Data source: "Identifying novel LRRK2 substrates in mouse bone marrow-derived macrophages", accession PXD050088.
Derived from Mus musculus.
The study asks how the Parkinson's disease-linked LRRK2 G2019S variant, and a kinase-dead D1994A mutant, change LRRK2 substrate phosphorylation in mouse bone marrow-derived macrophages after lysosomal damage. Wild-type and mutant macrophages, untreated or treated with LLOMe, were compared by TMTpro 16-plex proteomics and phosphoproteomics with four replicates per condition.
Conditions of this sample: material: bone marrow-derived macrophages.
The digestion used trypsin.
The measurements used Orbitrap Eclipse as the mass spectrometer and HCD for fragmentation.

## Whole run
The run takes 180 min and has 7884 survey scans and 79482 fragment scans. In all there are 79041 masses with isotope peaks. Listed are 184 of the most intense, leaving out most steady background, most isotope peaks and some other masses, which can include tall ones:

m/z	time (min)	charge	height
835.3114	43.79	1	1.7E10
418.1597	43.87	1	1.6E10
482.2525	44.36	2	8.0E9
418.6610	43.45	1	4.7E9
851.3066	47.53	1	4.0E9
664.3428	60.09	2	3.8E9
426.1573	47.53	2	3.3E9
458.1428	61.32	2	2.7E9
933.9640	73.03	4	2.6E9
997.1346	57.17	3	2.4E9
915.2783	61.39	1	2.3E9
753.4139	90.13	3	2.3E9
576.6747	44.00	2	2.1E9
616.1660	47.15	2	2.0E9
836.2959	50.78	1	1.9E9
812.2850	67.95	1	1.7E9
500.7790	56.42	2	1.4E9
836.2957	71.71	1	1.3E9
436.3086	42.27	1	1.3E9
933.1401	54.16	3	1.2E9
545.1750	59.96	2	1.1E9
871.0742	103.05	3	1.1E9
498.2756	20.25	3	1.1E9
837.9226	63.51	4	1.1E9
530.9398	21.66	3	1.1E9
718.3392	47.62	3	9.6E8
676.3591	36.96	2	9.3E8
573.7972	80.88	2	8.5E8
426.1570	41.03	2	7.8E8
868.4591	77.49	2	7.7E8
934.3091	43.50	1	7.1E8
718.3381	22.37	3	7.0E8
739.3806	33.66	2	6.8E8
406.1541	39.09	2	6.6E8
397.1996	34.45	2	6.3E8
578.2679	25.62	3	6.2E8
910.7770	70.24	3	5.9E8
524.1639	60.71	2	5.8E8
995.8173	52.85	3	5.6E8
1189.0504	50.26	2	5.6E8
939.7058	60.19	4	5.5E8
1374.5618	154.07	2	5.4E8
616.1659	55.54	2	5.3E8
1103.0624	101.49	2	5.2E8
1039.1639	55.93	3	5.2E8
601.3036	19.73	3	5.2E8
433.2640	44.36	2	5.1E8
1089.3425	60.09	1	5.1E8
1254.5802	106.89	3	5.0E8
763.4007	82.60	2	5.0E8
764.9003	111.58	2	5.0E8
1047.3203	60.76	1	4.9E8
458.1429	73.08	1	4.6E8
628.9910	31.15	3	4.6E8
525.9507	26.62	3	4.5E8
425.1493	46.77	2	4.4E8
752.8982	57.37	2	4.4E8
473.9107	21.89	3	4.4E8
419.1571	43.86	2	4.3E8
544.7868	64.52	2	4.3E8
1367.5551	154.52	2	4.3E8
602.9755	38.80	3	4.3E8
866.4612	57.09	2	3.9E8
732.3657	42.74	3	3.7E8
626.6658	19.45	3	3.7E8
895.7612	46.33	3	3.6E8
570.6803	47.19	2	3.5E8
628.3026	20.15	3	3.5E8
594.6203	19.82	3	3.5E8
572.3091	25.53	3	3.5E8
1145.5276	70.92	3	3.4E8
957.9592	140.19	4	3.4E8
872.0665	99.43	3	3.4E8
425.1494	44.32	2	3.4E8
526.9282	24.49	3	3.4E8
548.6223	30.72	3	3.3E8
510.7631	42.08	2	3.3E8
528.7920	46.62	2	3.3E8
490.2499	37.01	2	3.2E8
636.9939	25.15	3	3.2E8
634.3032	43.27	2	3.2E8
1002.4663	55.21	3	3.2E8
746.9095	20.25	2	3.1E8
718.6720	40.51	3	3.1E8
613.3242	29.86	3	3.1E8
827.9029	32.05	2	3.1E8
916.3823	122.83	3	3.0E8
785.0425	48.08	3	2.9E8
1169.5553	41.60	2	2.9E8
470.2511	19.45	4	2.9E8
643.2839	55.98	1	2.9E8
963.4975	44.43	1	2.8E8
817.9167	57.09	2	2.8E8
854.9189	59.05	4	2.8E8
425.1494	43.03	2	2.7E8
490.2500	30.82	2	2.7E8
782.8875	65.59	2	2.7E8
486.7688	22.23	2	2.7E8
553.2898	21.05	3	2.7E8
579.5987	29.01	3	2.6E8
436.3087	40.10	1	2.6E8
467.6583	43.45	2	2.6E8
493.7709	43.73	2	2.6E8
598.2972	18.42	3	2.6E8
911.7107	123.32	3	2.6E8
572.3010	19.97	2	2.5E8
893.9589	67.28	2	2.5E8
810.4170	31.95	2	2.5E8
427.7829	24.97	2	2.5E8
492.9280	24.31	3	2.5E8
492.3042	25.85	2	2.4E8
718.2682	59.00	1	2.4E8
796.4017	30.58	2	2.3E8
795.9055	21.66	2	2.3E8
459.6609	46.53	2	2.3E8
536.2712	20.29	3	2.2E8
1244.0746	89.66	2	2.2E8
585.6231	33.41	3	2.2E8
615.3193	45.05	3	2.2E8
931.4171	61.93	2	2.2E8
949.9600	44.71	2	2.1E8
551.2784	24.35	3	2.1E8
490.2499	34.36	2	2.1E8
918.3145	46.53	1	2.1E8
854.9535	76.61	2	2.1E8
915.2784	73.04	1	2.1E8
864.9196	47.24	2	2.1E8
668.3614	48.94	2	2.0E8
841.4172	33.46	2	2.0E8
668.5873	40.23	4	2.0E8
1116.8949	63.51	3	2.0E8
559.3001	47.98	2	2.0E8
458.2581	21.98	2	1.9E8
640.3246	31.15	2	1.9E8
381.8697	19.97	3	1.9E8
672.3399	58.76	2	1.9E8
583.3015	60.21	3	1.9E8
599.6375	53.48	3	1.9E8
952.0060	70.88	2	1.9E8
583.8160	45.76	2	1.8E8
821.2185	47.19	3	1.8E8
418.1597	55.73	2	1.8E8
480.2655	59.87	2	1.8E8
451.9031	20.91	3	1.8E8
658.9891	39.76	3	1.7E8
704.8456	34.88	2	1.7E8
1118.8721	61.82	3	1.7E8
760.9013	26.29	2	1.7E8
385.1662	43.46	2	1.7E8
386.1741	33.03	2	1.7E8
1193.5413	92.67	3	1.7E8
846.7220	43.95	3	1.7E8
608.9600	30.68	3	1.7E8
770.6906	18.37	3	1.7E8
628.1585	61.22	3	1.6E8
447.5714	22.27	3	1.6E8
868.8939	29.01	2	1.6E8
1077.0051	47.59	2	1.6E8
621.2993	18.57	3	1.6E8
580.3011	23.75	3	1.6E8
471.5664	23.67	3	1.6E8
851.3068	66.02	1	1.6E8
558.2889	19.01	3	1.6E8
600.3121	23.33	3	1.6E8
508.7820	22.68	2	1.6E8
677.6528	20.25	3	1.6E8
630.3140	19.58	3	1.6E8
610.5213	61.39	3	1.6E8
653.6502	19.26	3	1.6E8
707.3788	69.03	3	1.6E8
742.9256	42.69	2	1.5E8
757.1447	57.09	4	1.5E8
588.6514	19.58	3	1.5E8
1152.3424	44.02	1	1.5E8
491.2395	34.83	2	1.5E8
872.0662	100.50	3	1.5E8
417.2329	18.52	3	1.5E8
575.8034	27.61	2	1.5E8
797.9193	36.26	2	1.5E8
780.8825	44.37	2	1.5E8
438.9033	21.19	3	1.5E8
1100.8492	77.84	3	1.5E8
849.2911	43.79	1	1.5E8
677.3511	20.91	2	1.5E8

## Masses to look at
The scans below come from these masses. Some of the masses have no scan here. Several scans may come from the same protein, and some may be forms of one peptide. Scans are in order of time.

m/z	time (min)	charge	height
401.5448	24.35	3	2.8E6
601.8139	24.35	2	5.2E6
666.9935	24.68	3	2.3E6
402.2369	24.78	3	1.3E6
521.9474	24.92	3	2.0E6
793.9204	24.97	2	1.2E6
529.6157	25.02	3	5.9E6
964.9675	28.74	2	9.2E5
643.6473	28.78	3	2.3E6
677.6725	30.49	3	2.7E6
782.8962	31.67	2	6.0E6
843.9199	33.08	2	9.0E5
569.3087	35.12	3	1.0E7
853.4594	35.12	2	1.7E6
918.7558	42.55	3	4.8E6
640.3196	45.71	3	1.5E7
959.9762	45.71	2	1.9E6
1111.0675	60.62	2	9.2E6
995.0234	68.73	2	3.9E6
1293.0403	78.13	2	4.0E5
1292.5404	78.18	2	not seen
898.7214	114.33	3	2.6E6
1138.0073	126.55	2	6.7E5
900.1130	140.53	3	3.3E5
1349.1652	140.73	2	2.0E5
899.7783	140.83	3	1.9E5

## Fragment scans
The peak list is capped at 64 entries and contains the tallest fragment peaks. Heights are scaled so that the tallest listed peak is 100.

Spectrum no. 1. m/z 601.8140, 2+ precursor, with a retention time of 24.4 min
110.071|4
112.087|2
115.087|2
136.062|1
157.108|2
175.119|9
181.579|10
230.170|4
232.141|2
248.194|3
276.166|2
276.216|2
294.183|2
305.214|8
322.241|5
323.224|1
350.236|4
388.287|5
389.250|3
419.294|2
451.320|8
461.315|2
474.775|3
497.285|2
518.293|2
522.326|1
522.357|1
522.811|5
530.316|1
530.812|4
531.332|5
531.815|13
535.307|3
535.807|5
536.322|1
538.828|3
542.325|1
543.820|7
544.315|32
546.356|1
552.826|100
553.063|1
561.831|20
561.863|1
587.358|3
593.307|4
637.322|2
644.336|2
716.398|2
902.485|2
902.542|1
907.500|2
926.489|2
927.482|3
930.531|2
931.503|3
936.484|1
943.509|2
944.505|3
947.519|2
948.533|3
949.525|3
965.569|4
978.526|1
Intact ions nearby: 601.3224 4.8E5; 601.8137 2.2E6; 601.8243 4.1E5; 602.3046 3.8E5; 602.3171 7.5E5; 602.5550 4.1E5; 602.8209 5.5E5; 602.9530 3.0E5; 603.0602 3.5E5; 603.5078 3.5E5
Proposed peptide: (tmtpro)-RGS(ph)ELTR, almost certain
Protein: DENN domain-containing protein 2A (Dennd2a, Q8C4S8)
Peak labels:
mz,ion
112.087,R-17 immonium
157.108,y1-18
175.119,y1
276.166,y2
305.214,intact tag
389.250,y3
461.315,b1
518.293,y4
552.826,p-98^2+
587.358,b3-98
644.336,y6-98
716.398,b4-98
930.531,b6-98

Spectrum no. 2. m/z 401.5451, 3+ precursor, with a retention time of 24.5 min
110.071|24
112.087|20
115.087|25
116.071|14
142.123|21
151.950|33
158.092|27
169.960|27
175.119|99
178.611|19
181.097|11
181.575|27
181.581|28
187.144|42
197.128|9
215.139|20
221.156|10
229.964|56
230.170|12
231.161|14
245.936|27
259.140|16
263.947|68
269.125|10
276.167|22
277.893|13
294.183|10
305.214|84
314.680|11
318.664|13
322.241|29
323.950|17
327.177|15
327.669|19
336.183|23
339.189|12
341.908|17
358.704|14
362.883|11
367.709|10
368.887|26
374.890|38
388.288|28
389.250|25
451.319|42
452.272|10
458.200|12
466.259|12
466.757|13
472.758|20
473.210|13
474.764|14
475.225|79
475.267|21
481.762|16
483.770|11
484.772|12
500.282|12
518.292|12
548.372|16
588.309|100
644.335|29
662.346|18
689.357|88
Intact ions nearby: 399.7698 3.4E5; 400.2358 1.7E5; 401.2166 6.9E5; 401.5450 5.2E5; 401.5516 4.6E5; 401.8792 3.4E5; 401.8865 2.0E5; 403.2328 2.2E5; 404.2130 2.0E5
The same neutral mass as scan 1, in a different charge state and at about the same time. Shared peaks include scan 1's y1, y2, y3 and y4.
Proposed peptide: (tmtpro)-RGS(ph)ELTR, almost certain
Protein: DENN domain-containing protein 2A (Dennd2a, Q8C4S8)
Peak labels:
mz,ion
112.087,R-17 immonium
158.092,y1-17
175.119,y1
231.161,b1^2+
259.140,y2-17
276.167,y2
294.183,b3-98^2+
305.214,intact tag
358.704,b4-98^2+
368.887,p-98^3+
389.250,y3
500.282,y4-18
518.292,y4
644.335,y6-98

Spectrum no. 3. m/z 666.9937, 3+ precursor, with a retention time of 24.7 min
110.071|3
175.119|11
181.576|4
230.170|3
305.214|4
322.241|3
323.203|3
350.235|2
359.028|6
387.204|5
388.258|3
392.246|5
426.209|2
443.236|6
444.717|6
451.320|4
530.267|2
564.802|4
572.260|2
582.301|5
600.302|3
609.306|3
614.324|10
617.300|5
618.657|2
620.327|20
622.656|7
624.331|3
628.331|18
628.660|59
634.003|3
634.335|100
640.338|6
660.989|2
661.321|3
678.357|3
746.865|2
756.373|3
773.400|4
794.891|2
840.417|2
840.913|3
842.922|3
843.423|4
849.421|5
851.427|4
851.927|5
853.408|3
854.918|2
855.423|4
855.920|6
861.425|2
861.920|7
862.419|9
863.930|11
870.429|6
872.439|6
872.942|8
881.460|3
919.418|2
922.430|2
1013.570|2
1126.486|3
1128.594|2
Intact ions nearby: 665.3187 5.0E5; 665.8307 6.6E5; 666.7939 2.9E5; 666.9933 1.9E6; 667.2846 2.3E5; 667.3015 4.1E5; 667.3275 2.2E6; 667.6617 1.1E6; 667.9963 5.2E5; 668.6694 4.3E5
Proposed peptide: (tmtpro)-SPRIS(ph)GEDRSSPGNR, almost certain
Protein: GA-binding protein alpha chain (Gabpa, Q00422)
Peak labels:
mz,ion
175.119,y1
305.214,intact tag
323.203,b3^2+
387.204,y7^2+
392.246,b1
426.209,y4-17
443.236,y4
444.717,y8^2+
530.267,y5
564.802,b8-98^2+
572.260,y11-98^2+
617.300,y6
634.335,p-98^3+
660.989,p-18^3+
661.321,p-17^3+
756.373,y7-17
773.400,y7
1013.570,b7-98
1128.594,b8-98

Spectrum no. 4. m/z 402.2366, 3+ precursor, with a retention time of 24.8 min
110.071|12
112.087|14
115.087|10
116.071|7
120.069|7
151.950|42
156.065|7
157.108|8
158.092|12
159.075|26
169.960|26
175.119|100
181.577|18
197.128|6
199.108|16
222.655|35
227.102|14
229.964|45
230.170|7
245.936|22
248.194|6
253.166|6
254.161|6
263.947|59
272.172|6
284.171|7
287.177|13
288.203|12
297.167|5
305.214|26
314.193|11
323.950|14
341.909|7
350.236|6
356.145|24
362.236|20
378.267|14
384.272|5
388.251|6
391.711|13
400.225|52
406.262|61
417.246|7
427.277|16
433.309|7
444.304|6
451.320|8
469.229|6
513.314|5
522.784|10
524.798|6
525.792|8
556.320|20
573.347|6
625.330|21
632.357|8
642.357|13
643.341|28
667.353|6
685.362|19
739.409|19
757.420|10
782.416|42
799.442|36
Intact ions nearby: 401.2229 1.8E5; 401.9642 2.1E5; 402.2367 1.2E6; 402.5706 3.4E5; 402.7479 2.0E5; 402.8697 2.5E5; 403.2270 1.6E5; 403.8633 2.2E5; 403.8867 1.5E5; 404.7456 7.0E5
Proposed peptide: (tmtpro)-TPEEIRR, highly likely; alternatively (tmtpro)-TPEELRR, less likely
Leucine and isoleucine cannot be told apart here.
Protein: Annexin A4 (Anxa4, P97429) (or a close relative)
Peak labels (first sequence):
mz,ion
112.087,R-17 immonium
157.108,y1-18
158.092,y1-17
175.119,y1
199.108,internal-PE-28
222.655,y3^2+
227.102,internal-PE
287.177,y4^2+
305.214,intact tag
314.193,y2-17
356.145,internal-PEE
378.267,a1
391.711,y6-17^2+
400.225,y6^2+
406.262,b1
427.277,y3-17
444.304,y3
469.229,internal-PEEI
556.320,y4-17
573.347,y4
625.330,internal-PEEIR
632.357,b3
685.362,y5-17
782.416,y6-17
799.442,y6

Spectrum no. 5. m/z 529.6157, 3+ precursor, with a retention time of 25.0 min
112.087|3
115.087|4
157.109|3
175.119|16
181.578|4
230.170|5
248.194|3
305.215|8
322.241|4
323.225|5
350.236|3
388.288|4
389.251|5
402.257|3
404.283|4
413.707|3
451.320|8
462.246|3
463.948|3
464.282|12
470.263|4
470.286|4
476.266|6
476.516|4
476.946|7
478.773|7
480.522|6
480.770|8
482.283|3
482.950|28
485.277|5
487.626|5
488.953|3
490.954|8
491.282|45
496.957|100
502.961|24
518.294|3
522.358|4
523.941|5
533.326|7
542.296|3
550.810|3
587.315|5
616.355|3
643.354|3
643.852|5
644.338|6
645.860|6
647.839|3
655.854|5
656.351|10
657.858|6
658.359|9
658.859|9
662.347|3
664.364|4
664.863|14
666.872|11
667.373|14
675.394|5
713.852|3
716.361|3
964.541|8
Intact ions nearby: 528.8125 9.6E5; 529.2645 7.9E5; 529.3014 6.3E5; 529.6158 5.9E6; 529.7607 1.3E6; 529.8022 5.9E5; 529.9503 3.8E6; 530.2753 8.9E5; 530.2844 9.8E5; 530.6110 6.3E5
Against scan 2, the neutral mass is about 384.21 Da heavier. Shared peaks include scan 2's y1, y3 and y4.
Proposed peptide: (tmtpro)-VERRGS(ph)ELTR, almost certain
Protein: DENN domain-containing protein 2A (Dennd2a, Q8C4S8)
Peak labels:
mz,ion
112.087,R-17 immonium
157.109,y1-18
175.119,y1
305.215,intact tag
389.251,y3
404.283,b1
478.773,y8-98^2+
496.957,p-98^3+
518.294,y4
523.941,p-17^3+
533.326,b2
550.810,b7-98^2+
587.315,y5-98
644.338,y6-98

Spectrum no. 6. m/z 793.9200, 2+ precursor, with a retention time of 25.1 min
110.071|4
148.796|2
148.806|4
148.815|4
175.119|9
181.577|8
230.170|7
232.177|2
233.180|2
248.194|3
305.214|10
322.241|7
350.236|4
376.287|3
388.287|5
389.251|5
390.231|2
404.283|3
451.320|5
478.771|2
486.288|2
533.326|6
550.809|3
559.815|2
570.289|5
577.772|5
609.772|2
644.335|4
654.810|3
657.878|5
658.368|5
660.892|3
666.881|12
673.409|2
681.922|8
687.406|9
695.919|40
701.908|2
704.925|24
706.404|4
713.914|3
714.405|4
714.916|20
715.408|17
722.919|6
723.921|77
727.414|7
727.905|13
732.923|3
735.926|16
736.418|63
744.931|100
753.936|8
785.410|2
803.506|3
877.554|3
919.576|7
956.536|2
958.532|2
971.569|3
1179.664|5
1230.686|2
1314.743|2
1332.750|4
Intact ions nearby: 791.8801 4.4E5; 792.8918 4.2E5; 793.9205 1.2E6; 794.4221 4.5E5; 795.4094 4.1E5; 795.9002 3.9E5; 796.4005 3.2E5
Same neutral mass as scan 5, at another charge and at about the same time. The peaks in common include that scan's b1, b2, y1 and y3.
Proposed peptide: (tmtpro)-VERRGS(ph)ELTR, almost certain
Protein: DENN domain-containing protein 2A (Dennd2a, Q8C4S8)
Peak labels:
mz,ion
175.119,y1
305.214,intact tag
376.287,a1
389.251,y3
404.283,b1
478.771,y8-98^2+
486.288,b6-98^2+
533.326,b2
550.809,b7-98^2+
644.335,y6-98
657.878,b9-98^2+
744.931,p-98^2+
785.410,p-17^2+
956.536,y8-98
971.569,b6-98
1314.743,b9-98

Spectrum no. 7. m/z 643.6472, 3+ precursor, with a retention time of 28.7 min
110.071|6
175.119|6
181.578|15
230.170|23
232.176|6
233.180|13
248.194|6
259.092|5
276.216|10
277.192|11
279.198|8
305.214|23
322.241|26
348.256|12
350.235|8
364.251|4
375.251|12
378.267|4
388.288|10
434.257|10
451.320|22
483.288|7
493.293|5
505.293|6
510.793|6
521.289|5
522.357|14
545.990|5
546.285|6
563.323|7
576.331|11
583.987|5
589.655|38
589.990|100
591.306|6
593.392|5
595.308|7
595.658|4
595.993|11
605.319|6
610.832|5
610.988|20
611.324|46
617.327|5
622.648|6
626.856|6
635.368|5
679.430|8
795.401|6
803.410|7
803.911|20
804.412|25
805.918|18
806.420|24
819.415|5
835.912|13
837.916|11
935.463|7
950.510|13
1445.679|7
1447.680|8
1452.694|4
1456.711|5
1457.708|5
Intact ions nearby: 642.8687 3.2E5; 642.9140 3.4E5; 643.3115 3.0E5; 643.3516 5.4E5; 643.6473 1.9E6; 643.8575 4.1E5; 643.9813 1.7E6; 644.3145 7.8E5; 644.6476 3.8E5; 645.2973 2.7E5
Proposed peptide: (tmtpro)-ESM(ox)S(ph)ETDRAAK(tmtpro), more likely than not; alternatively (tmtpro)-ES(ph)M(ox)SETDRAAK(tmtpro), less likely
Same sequence; the site is what is uncertain.
Protein: Histone-lysine N-methyltransferase EHMT1 (Ehmt1, Q5DW34)
Peak labels (first sequence):
mz,ion
305.214,intact tag
375.251,y4^2+
434.257,b1
451.320,y1
483.288,y6^2+
493.293,a2
521.289,b2
522.357,y2
593.392,y3
610.988,p-98^3+

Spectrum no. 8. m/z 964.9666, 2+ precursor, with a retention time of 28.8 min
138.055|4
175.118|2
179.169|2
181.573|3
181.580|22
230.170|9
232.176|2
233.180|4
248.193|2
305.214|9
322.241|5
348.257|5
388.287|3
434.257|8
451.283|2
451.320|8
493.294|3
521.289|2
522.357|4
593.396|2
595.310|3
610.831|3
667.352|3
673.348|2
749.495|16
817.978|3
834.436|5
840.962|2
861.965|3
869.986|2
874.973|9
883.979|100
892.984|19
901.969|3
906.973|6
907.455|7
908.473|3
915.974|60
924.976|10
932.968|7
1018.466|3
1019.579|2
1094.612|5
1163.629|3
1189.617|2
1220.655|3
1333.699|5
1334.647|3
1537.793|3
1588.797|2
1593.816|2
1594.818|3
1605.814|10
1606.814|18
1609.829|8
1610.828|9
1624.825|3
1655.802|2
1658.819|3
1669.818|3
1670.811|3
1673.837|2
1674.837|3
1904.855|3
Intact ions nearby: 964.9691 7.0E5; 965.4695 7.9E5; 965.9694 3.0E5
Proposed peptide: (tmtpro)-ESM(ox)S(ph)ETDRAAK(tmtpro), highly likely
Protein: Histone-lysine N-methyltransferase EHMT1 (Ehmt1, Q5DW34)
Peak labels:
mz,ion
305.214,intact tag
434.257,b1
451.320,y1
493.294,a2
521.289,b2
522.357,y2
593.396,y3
749.495,y4
915.974,p-98^2+
932.968,p-64^2+
1094.612,y7
1163.629,y8-98

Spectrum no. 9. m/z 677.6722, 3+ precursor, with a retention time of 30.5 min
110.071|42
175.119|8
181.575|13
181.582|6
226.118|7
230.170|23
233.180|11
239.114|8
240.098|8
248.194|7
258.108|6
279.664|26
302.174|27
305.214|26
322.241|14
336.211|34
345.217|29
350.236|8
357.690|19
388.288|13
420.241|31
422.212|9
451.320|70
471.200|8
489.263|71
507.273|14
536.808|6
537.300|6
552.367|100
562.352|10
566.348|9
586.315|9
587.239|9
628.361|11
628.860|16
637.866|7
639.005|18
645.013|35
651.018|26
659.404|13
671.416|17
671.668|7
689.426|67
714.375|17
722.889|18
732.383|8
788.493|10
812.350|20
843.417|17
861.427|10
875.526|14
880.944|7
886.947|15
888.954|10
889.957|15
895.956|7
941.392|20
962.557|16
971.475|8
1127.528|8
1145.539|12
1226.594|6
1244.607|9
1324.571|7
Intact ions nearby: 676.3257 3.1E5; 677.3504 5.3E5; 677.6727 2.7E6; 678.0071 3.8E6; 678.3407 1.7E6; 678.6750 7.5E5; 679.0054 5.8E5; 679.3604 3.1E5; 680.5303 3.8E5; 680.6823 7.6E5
Proposed peptide: (tmtpro)-DS(ph)PQEQSSVHTK(tmtpro), almost certain
Protein: Isoform 33-A of Myeloid cell surface antigen CD33 (Cd33, Q63994-2)
Peak labels:
mz,ion
110.071,H immonium
226.118,internal-PQ
239.114,internal-HT
240.098,internal-QE-18
258.108,internal-QE
305.214,intact tag
336.211,y3-18^2+
345.217,y3^2+
420.241,b1
451.320,y1
489.263,b2-98
536.808,y7-18^2+
537.300,y7-17^2+
552.367,y2
586.315,b3-98
587.239,b2
645.013,p-98^3+
671.416,y3-18
671.668,p-18^3+
689.426,y3
714.375,b4-98
722.889,y10^2+
788.493,y4
812.350,b4
843.417,b5-98
875.526,y5
941.392,b5
962.557,y6
971.475,b6-98
1145.539,b8-98
1244.607,b9-98
1324.571,b9-18

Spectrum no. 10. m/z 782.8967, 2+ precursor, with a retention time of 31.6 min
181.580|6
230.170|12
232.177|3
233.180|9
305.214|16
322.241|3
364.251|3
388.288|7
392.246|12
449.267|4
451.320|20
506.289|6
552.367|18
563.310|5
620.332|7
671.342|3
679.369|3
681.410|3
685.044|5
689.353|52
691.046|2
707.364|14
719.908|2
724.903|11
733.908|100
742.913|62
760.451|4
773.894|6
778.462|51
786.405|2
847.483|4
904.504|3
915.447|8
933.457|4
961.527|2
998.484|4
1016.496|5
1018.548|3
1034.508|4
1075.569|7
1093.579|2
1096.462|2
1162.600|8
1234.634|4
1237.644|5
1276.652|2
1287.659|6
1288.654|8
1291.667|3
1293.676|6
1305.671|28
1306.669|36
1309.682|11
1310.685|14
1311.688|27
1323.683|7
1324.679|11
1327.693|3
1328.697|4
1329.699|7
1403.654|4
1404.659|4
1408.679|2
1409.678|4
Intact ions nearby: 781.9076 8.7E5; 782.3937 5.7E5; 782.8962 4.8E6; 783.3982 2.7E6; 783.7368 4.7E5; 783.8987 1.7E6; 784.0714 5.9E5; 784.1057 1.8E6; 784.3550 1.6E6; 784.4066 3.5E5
Proposed peptide: (tmtpro)-SGGGGS(ph)PETK(tmtpro), almost certain
Protein: Xylosyltransferase 1 (Xylt1, Q811B1)
Peak labels:
mz,ion
305.214,intact tag
364.251,a1
392.246,b1
449.267,b2
451.320,y1
506.289,b3
552.367,y2
563.310,b4
620.332,b5
681.410,y3
689.353,b6-98
733.908,p-98^2+
760.451,y4-18
773.894,p-18^2+
778.462,y4
786.405,b7-98
847.483,y5-98
904.504,y6-98
915.447,b8-98
961.527,y7-98
1016.496,b9-98
1018.548,y8-98
1075.569,y9-98
1096.462,b9-18

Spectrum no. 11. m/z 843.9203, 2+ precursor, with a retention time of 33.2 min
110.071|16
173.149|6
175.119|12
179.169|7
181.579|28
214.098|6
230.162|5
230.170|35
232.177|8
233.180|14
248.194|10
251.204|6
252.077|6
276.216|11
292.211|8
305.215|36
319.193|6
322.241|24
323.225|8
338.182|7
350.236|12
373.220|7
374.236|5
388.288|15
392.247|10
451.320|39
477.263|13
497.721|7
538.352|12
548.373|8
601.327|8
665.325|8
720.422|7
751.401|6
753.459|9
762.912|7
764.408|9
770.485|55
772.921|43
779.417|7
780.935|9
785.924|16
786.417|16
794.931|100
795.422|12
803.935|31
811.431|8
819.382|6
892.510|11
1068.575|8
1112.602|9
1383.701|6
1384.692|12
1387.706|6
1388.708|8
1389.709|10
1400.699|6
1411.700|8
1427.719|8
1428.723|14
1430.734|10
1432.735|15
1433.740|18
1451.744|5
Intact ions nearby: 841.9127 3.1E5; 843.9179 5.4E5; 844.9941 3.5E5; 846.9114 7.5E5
Proposed peptide: (tmtpro)-GDT(ph)SGDYRK(tmtpro), about even; alternatively (tmtpro)-GDTS(ph)GDYRK(tmtpro), less likely
Same sequence; the site is what is uncertain.
Protein: Annexin A4 (Anxa4, P97429) (or a close relative)
Peak labels (first sequence):
mz,ion
305.215,intact tag
451.320,y1
477.263,b2
753.459,y3-17
770.485,y3
794.931,p-98^2+
819.382,b6-98
1112.602,y7-98

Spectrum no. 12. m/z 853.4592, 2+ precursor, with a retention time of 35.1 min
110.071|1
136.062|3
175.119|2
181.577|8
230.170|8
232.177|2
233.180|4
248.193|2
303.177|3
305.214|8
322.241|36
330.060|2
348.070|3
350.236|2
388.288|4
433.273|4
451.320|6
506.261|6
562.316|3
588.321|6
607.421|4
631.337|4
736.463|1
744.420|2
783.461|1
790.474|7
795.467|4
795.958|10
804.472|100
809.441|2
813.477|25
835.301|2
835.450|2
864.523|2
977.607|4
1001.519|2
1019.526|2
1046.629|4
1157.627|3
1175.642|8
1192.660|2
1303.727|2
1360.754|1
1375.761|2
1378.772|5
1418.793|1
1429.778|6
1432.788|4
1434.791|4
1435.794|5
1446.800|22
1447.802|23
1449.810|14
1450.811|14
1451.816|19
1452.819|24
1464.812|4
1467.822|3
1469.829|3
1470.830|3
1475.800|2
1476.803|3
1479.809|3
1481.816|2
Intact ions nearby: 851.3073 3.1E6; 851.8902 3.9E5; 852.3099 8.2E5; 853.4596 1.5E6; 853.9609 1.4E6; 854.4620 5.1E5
Proposed peptide: (tmtpro)-QES(ph)LQERK(tmtpro), almost certain
Protein: Lipid droplet-regulating VLDL assembly factor AUP1 (Aup1, P70295)
Peak labels:
mz,ion
305.214,intact tag
433.273,b1
451.320,y1
562.316,b2
607.421,y2
631.337,b3-98
736.463,y3
744.420,b4-98
804.472,p-98^2+
864.523,y4
977.607,y5
1001.519,b6-98
1046.629,y6-98
1157.627,b7-98

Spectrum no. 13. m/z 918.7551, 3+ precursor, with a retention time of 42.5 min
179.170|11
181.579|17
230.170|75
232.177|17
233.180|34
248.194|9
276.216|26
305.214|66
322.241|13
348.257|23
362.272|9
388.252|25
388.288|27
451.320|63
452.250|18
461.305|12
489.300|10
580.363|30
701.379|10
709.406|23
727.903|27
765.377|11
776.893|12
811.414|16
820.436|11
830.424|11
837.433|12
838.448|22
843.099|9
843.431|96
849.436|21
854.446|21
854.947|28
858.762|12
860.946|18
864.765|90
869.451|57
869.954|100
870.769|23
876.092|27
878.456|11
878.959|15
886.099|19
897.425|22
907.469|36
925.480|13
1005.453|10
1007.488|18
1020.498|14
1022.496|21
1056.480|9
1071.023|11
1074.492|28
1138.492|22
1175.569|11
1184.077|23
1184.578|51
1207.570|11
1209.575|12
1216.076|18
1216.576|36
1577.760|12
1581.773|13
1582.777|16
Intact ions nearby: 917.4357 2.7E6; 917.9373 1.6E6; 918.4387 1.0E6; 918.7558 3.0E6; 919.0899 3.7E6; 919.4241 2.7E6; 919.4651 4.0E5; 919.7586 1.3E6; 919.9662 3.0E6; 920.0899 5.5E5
Proposed peptide: (tmtpro)-M(ox)TM(ox)EEEDK(tmtpro)DS(ph)EEEK(tmtpro), almost certain
Protein: Ubiquitin carboxyl-terminal hydrolase 16 (Usp16, Q99LG0)
Peak labels:
mz,ion
305.214,intact tag
451.320,y1
452.250,b1
489.300,b2-64
580.363,y2
709.406,y3
727.903,y7-98^2+
765.377,b4-64
776.893,y7^2+
820.436,y4-18
838.448,y4
886.099,p-98^3+
897.425,p-64^3+
907.469,y5-98
1005.453,y5
1022.496,y6-98
1138.492,b7-64

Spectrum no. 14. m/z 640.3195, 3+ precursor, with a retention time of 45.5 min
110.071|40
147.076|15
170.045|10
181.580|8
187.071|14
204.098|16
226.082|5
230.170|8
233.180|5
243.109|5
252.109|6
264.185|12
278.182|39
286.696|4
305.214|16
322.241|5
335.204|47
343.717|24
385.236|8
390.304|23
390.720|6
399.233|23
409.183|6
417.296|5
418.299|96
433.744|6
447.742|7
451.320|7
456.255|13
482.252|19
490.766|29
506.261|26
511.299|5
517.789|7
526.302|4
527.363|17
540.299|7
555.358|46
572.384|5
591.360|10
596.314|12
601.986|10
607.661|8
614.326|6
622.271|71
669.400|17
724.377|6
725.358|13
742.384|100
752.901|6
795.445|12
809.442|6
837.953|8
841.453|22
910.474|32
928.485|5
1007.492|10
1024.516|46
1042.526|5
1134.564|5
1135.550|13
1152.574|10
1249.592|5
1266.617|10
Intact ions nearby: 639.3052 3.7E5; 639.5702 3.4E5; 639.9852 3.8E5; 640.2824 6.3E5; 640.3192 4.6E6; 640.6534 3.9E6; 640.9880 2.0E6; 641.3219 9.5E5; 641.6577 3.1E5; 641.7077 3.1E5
Proposed peptide: (tmtpro)-LHNQNS(ph)VPRDGLGQ, almost certain
Protein: Golgin subfamily A member 3 (Golga3, P55937)
Peak labels:
mz,ion
110.071,H immonium
147.076,y1
187.071,y2-17
204.098,y2
243.109,internal-NQ
252.109,internal-HN
278.182,b2^2+
305.214,intact tag
335.204,b3^2+
390.304,a1
390.720,b4-17^2+
399.233,b4^2+
418.299,b1
447.742,b5-17^2+
456.255,b5^2+
490.766,b6-98^2+
527.363,a2
540.299,b7-98^2+
555.358,b2
596.314,internal-PRDGLG
607.661,p-98^3+
669.400,b3
724.377,y7-18
725.358,y7-17
742.384,y7
752.901,b11-98^2+
809.442,b12-98^2+
837.953,b13-98^2+
841.453,y8
910.474,y9-98
1024.516,y10-98
1152.574,y11-98
1266.617,y12-98

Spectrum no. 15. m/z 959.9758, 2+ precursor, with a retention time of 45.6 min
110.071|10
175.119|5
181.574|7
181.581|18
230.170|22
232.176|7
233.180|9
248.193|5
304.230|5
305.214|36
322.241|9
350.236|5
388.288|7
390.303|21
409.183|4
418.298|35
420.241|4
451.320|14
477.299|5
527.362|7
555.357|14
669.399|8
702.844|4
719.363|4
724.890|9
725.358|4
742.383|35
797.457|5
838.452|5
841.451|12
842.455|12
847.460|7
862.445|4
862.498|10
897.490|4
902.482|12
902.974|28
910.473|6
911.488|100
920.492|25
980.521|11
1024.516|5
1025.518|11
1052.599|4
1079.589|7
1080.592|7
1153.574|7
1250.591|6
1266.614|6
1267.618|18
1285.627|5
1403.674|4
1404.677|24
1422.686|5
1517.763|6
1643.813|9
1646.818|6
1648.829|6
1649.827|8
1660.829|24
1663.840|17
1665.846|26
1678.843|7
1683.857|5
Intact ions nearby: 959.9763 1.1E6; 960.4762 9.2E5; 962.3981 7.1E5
Same neutral mass as scan 14, in a different charge state and at about the same time. Shared peaks include scan 14's b1, b2, b3, y7 and y8.
Proposed peptide: (tmtpro)-LHNQNS(ph)VPRDGLGQ, almost certain
Protein: Golgin subfamily A member 3 (Golga3, P55937)
Peak labels:
mz,ion
110.071,H immonium
305.214,intact tag
390.303,a1
418.298,b1
527.362,a2
555.357,b2
669.399,b3
725.358,y7-17
742.383,y7
797.457,b4
841.451,y8
842.455,y8 M+1
910.473,y9-98
980.521,b6-98
1024.516,y10-98
1079.589,b7-98
1080.592,b7-98 M+1
1266.614,y12-98
1403.674,y13-98

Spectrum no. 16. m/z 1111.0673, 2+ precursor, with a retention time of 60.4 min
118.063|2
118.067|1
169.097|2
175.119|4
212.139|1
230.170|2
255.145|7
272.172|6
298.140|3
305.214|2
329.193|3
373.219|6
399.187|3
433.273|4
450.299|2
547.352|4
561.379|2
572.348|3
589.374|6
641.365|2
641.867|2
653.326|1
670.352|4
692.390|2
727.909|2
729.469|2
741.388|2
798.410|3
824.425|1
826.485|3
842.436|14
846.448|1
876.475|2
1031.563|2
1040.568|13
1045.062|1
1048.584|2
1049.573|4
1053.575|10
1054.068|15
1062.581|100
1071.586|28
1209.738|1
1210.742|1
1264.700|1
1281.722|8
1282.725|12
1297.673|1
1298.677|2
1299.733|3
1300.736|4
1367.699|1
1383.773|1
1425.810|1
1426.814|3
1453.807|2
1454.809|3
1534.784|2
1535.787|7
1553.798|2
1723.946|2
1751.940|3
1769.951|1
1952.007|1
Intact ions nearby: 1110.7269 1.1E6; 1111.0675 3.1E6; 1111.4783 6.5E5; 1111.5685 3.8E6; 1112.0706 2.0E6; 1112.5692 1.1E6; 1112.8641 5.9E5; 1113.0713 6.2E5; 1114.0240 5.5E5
Proposed peptide: (tmtpro)-QRPAS(ph)LVQDTAPAETPR, almost certain
Protein: Heme oxygenase 1 (Hmox1, P14901)
Peak labels:
mz,ion
175.119,y1
255.145,y2-17
272.172,y2
298.140,internal-PAE
305.214,intact tag
373.219,y3
399.187,internal-PAET
433.273,b1
561.379,a2
572.348,b2-17
589.374,b2
641.365,b9-98^2+
641.867,b9-98^2+ M+1
653.326,y6-17
670.352,y6
741.388,y7
824.425,y8-18
826.485,b5-98
842.436,y8
1281.722,b9-98
1282.725,b9-98 M+1
1297.673,y12
1453.807,b11-98

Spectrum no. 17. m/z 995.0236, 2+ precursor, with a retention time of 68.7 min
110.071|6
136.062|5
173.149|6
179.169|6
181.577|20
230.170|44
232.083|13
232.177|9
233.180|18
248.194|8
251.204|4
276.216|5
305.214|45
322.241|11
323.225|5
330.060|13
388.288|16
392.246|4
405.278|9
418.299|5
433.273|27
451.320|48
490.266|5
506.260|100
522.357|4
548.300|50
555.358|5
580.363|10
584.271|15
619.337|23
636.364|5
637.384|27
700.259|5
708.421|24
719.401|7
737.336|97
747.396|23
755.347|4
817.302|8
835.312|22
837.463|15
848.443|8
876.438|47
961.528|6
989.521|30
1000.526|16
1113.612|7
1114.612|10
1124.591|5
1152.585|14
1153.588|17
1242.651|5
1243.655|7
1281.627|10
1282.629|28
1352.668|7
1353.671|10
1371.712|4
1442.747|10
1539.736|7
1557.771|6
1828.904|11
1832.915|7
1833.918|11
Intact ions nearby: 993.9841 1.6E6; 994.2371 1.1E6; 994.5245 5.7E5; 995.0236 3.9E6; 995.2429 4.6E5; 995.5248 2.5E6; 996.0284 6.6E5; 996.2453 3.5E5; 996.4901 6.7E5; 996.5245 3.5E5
Proposed peptide: (tmtpro)-QDAQELYEAGEK(tmtpro), almost certain
Protein: Annexin A4 (Anxa4, P97429)
Peak labels:
mz,ion
305.214,intact tag
405.278,a1
433.273,b1
451.320,y1
548.300,b2
580.363,y2
619.337,b3
637.384,y3
708.421,y4
719.401,a4
747.396,b4
837.463,y5
848.443,a5
876.438,b5
961.528,a6
989.521,b6
1000.526,y6
1113.612,y7
1124.591,a7
1152.585,b7
1153.588,b7 M+1
1242.651,y8
1243.655,y8 M+1
1281.627,b8
1352.668,b9
1353.671,b9 M+1
1539.736,y11-17

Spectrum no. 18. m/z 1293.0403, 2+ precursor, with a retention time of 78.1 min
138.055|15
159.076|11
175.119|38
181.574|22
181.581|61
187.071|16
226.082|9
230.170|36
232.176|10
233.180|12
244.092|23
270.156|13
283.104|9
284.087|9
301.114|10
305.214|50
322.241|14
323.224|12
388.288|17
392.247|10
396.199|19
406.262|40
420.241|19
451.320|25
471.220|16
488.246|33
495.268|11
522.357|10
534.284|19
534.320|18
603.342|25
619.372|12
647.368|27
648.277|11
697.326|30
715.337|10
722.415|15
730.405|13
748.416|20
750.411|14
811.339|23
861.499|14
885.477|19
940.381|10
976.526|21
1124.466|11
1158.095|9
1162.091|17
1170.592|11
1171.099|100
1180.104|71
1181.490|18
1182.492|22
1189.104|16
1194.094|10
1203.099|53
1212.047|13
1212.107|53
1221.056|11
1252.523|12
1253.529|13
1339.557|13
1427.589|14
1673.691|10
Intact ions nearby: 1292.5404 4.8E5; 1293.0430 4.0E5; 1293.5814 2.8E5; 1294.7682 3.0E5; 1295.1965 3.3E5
Proposed peptide: (tmtpro)-TQS(ph)FYM(ox)SSAGPSEYC(cam)PSER picked at isotope +1, highly likely; alternatively (tmtpro)-TQSFYM(ox)S(ph)SAGPSEYC(cam)PSER picked at isotope +1, less likely
Same sequence; the site is what is uncertain.
Protein: Protein spire homolog 1 (Spire1, Q52KF3)
Peak labels (first sequence):
mz,ion
175.119,y1
305.214,intact tag
406.262,b1
471.220,y4-17
488.246,y4
534.320,b2
603.342,b3-98
648.277,y5
750.411,b4-98
811.339,y6
940.381,y7
1124.466,y9
1181.490,y10
1182.492,y10 M+1
1252.523,y11
1253.529,y11 M+1
1339.557,y12

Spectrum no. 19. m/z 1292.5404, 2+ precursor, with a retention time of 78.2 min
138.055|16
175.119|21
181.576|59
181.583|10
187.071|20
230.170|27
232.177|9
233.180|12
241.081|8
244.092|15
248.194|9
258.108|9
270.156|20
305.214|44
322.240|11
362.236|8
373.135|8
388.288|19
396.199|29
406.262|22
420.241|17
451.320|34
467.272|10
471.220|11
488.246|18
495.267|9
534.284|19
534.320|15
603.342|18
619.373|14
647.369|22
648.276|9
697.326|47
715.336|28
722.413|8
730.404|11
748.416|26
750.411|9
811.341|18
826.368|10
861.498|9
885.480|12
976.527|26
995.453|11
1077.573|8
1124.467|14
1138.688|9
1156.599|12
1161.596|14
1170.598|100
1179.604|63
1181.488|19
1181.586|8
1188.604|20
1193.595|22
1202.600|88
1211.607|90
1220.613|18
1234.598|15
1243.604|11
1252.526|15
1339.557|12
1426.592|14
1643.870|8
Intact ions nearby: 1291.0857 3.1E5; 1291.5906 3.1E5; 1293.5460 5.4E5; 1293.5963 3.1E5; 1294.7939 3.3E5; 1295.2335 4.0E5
Proposed peptide: (tmtpro)-TQS(ph)FYM(ox)SSAGPSEYC(cam)PSER, highly likely
Protein: Protein spire homolog 1 (Spire1, Q52KF3)
Peak labels:
mz,ion
175.119,y1
305.214,intact tag
406.262,b1
471.220,y4-17
488.246,y4
534.320,b2
603.342,b3-98
648.276,y5
750.411,b4-98
811.341,y6
1124.467,y9
1181.488,y10
1252.526,y11
1339.557,y12
1426.592,y13

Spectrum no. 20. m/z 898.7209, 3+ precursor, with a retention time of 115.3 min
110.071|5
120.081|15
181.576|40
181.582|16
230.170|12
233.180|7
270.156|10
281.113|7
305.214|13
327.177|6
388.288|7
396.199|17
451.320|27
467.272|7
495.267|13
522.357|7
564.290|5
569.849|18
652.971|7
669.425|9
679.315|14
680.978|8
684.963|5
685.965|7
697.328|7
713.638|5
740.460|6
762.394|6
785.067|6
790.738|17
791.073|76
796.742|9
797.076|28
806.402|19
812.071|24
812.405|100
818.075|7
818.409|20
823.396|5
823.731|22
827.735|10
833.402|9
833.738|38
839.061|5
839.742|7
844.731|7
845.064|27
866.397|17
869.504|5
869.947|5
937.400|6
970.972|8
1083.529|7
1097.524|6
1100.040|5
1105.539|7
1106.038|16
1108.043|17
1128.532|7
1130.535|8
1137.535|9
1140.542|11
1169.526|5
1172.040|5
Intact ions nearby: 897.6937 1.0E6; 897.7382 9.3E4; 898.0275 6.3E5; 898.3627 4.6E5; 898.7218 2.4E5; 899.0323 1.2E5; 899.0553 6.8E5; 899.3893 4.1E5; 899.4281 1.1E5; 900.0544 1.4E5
Proposed peptide: unassigned

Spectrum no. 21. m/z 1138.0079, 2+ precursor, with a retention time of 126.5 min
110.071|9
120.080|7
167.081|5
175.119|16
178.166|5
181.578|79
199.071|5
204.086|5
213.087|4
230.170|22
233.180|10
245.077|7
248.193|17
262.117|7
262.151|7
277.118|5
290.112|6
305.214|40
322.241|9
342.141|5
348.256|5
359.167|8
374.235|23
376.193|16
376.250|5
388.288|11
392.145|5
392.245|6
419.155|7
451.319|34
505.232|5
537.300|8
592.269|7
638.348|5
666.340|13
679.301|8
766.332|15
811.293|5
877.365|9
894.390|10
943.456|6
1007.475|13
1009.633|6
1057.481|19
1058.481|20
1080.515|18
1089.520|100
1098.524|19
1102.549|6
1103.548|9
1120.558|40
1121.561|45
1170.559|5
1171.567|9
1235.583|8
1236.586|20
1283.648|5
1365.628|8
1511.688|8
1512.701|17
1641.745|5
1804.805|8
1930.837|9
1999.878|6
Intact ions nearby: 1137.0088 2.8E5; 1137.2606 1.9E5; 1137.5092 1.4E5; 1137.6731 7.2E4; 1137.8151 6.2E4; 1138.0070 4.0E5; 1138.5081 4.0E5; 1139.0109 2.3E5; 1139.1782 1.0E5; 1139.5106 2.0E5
Proposed peptide: (tmtpro)-S(ph)YEFEDLLQSSSENSR, almost certain
Protein: DENN domain-containing protein 2A (Dennd2a, Q8C4S8)
Peak labels:
mz,ion
120.080,F immonium
175.119,y1
262.151,y2
305.214,intact tag
359.167,y3-17
376.193,y3
392.145,internal-FED
505.232,y4
537.300,b2-98
592.269,y5
666.340,b3-98
679.301,y6
766.332,y7
877.365,y8-17
894.390,y8
1007.475,y9
1057.481,b6-98
1058.481,b6-98 M+1
1102.549,y10-18
1120.558,y10
1121.561,y10 M+1
1170.559,b7-98
1235.583,y11
1283.648,b8-98
1511.688,y13

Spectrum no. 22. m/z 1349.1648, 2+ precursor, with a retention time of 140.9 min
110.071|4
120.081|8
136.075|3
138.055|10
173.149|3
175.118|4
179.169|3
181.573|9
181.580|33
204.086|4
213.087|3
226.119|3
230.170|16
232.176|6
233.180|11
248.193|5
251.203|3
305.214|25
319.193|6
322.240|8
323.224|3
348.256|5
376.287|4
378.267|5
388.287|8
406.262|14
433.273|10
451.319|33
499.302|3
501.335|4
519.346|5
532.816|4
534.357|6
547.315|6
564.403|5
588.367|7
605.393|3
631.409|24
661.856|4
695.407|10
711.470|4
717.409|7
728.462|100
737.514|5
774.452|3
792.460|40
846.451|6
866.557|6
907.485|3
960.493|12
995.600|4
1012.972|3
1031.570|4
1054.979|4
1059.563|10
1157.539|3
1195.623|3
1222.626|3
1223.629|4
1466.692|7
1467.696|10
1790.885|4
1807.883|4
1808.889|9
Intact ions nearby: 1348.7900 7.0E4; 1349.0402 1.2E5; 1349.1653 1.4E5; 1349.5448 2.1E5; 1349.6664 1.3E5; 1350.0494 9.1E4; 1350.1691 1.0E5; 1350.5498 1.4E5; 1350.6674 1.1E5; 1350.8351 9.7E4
Proposed peptide: (tmtpro)-TLS(ph)EENVYEDILDPPM(ox)K(tmtpro), almost certain
Protein: DENN domain-containing protein 2A (Dennd2a, Q8C4S8)
Peak labels:
mz,ion
136.075,Y immonium
305.214,intact tag
378.267,a1
406.262,b1
451.319,y1
501.335,b2-18
519.346,b2
534.357,y2-64
588.367,b3-98
631.409,y3-64
695.407,y3
717.409,b4-98
728.462,y4-64
774.452,y4-18
792.460,y4
846.451,b5-98
907.485,y5
960.493,b6-98
1059.563,b7-98
1157.539,b7
1222.626,b8-98
1223.629,b8-98 M+1
1466.692,b10-98
1467.696,b10-98 M+1
1807.883,b13-98

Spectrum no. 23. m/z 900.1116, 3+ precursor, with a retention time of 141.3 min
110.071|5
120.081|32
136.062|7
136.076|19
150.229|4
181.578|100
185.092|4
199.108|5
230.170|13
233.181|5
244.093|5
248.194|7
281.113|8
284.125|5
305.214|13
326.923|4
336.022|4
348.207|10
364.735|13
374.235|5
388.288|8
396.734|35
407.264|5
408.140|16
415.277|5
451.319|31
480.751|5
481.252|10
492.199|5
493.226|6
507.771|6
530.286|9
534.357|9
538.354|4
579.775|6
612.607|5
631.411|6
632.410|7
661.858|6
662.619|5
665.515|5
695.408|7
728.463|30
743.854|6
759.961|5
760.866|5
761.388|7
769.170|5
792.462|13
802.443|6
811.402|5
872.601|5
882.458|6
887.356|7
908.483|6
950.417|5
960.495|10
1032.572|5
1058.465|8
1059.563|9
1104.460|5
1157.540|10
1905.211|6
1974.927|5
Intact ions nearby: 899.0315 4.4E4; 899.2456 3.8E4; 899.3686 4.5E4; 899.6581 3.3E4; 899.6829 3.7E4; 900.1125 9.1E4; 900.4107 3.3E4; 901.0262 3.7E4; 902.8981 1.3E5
Proposed peptide: (tmtpro)-TLS(ph)EENVYEDILDPPM(ox)K(tmtpro) picked at isotope +1, more likely than not; alternatively (tmtpro)-T(ph)LSEENVYEDILDPPM(ox)K(tmtpro) picked at isotope +1, less likely
Same sequence; the site is what is uncertain.
Protein: DENN domain-containing protein 2A (Dennd2a, Q8C4S8), if the peptide is right
Peak labels (first sequence):
mz,ion
136.076,Y immonium
305.214,intact tag
348.207,y3^2+
364.735,y4-64^2+
396.734,y4^2+
408.140,internal-YED
451.319,y1
534.357,y2-64
631.411,y3-64
632.410,y3-64 M+1
695.408,y3
728.463,y4-64
792.462,y4
960.495,b6-98
1058.465,b6
1059.563,b7-98
1157.540,b7

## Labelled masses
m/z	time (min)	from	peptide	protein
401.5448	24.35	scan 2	(tmtpro)-RGS(ph)ELTR	Dennd2a
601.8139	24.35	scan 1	(tmtpro)-RGS(ph)ELTR	Dennd2a
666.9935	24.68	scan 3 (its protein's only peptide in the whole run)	(tmtpro)-SPRIS(ph)GEDRSSPGNR	Gabpa (rests on one peptide)
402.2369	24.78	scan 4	(tmtpro)-TPEEIRR	Anxa4 (or a close relative)
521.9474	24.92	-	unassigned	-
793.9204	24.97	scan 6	(tmtpro)-VERRGS(ph)ELTR	Dennd2a
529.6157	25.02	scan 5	(tmtpro)-VERRGS(ph)ELTR	Dennd2a
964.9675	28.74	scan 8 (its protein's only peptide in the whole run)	(tmtpro)-ESM(ox)S(ph)ETDRAAK(tmtpro)	Ehmt1 (rests on one peptide)
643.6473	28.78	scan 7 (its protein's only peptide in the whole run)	(tmtpro)-ESM(ox)S(ph)ETDRAAK(tmtpro) (site uncertain)	Ehmt1 (rests on one peptide)
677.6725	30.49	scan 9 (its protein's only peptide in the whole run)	(tmtpro)-DS(ph)PQEQSSVHTK(tmtpro)	Cd33 (rests on one peptide)
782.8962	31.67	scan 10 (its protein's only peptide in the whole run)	(tmtpro)-SGGGGS(ph)PETK(tmtpro)	Xylt1 (rests on one peptide)
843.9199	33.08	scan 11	(tmtpro)-GDT(ph)SGDYRK(tmtpro) (site uncertain)	Anxa4 (or a close relative)
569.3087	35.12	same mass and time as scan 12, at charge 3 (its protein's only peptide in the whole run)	(tmtpro)-QES(ph)LQERK(tmtpro)	Aup1 (rests on one peptide)
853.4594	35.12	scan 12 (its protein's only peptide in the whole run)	(tmtpro)-QES(ph)LQERK(tmtpro)	Aup1 (rests on one peptide)
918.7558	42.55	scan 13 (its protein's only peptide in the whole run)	(tmtpro)-M(ox)TM(ox)EEEDK(tmtpro)DS(ph)EEEK(tmtpro)	Usp16 (rests on one peptide)
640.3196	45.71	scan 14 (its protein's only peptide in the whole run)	(tmtpro)-LHNQNS(ph)VPRDGLGQ	Golga3 (rests on one peptide)
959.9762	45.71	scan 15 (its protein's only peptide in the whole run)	(tmtpro)-LHNQNS(ph)VPRDGLGQ	Golga3 (rests on one peptide)
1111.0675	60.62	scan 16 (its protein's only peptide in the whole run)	(tmtpro)-QRPAS(ph)LVQDTAPAETPR	Hmox1 (rests on one peptide)
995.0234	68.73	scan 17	(tmtpro)-QDAQELYEAGEK(tmtpro)	Anxa4
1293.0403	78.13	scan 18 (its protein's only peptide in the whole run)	(tmtpro)-TQS(ph)FYM(ox)SSAGPSEYC(cam)PSER picked at isotope +1 (site uncertain)	Spire1 (rests on one peptide)
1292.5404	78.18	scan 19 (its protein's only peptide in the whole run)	(tmtpro)-TQS(ph)FYM(ox)SSAGPSEYC(cam)PSER	Spire1 (rests on one peptide)
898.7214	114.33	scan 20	unassigned	-
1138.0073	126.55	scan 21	(tmtpro)-S(ph)YEFEDLLQSSSENSR	Dennd2a
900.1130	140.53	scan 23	(tmtpro)-TLS(ph)EENVYEDILDPPM(ox)K(tmtpro) picked at isotope +1 (uncertain)	Dennd2a, if the peptide is right
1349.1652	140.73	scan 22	(tmtpro)-TLS(ph)EENVYEDILDPPM(ox)K(tmtpro)	Dennd2a
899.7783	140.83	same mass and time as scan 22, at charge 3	(tmtpro)-TLS(ph)EENVYEDILDPPM(ox)K(tmtpro)	Dennd2a

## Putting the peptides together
- Scans 1, 2, 5, 6, 21 and 22: 4 peptides of DENN domain-containing protein 2A (Dennd2a, Q8C4S8). These scans cover residues 90-99, 327-342 and 356-372 of its 1000 residues. Scan 23 may belong here too.
- Scans 4, 11 and 17: 3 peptides of Annexin A4 (Anxa4, P97429). These scans cover residues 117-123, 173-184 and 301-309 of its 319 residues. 2 of the peptides could also come from a close relative.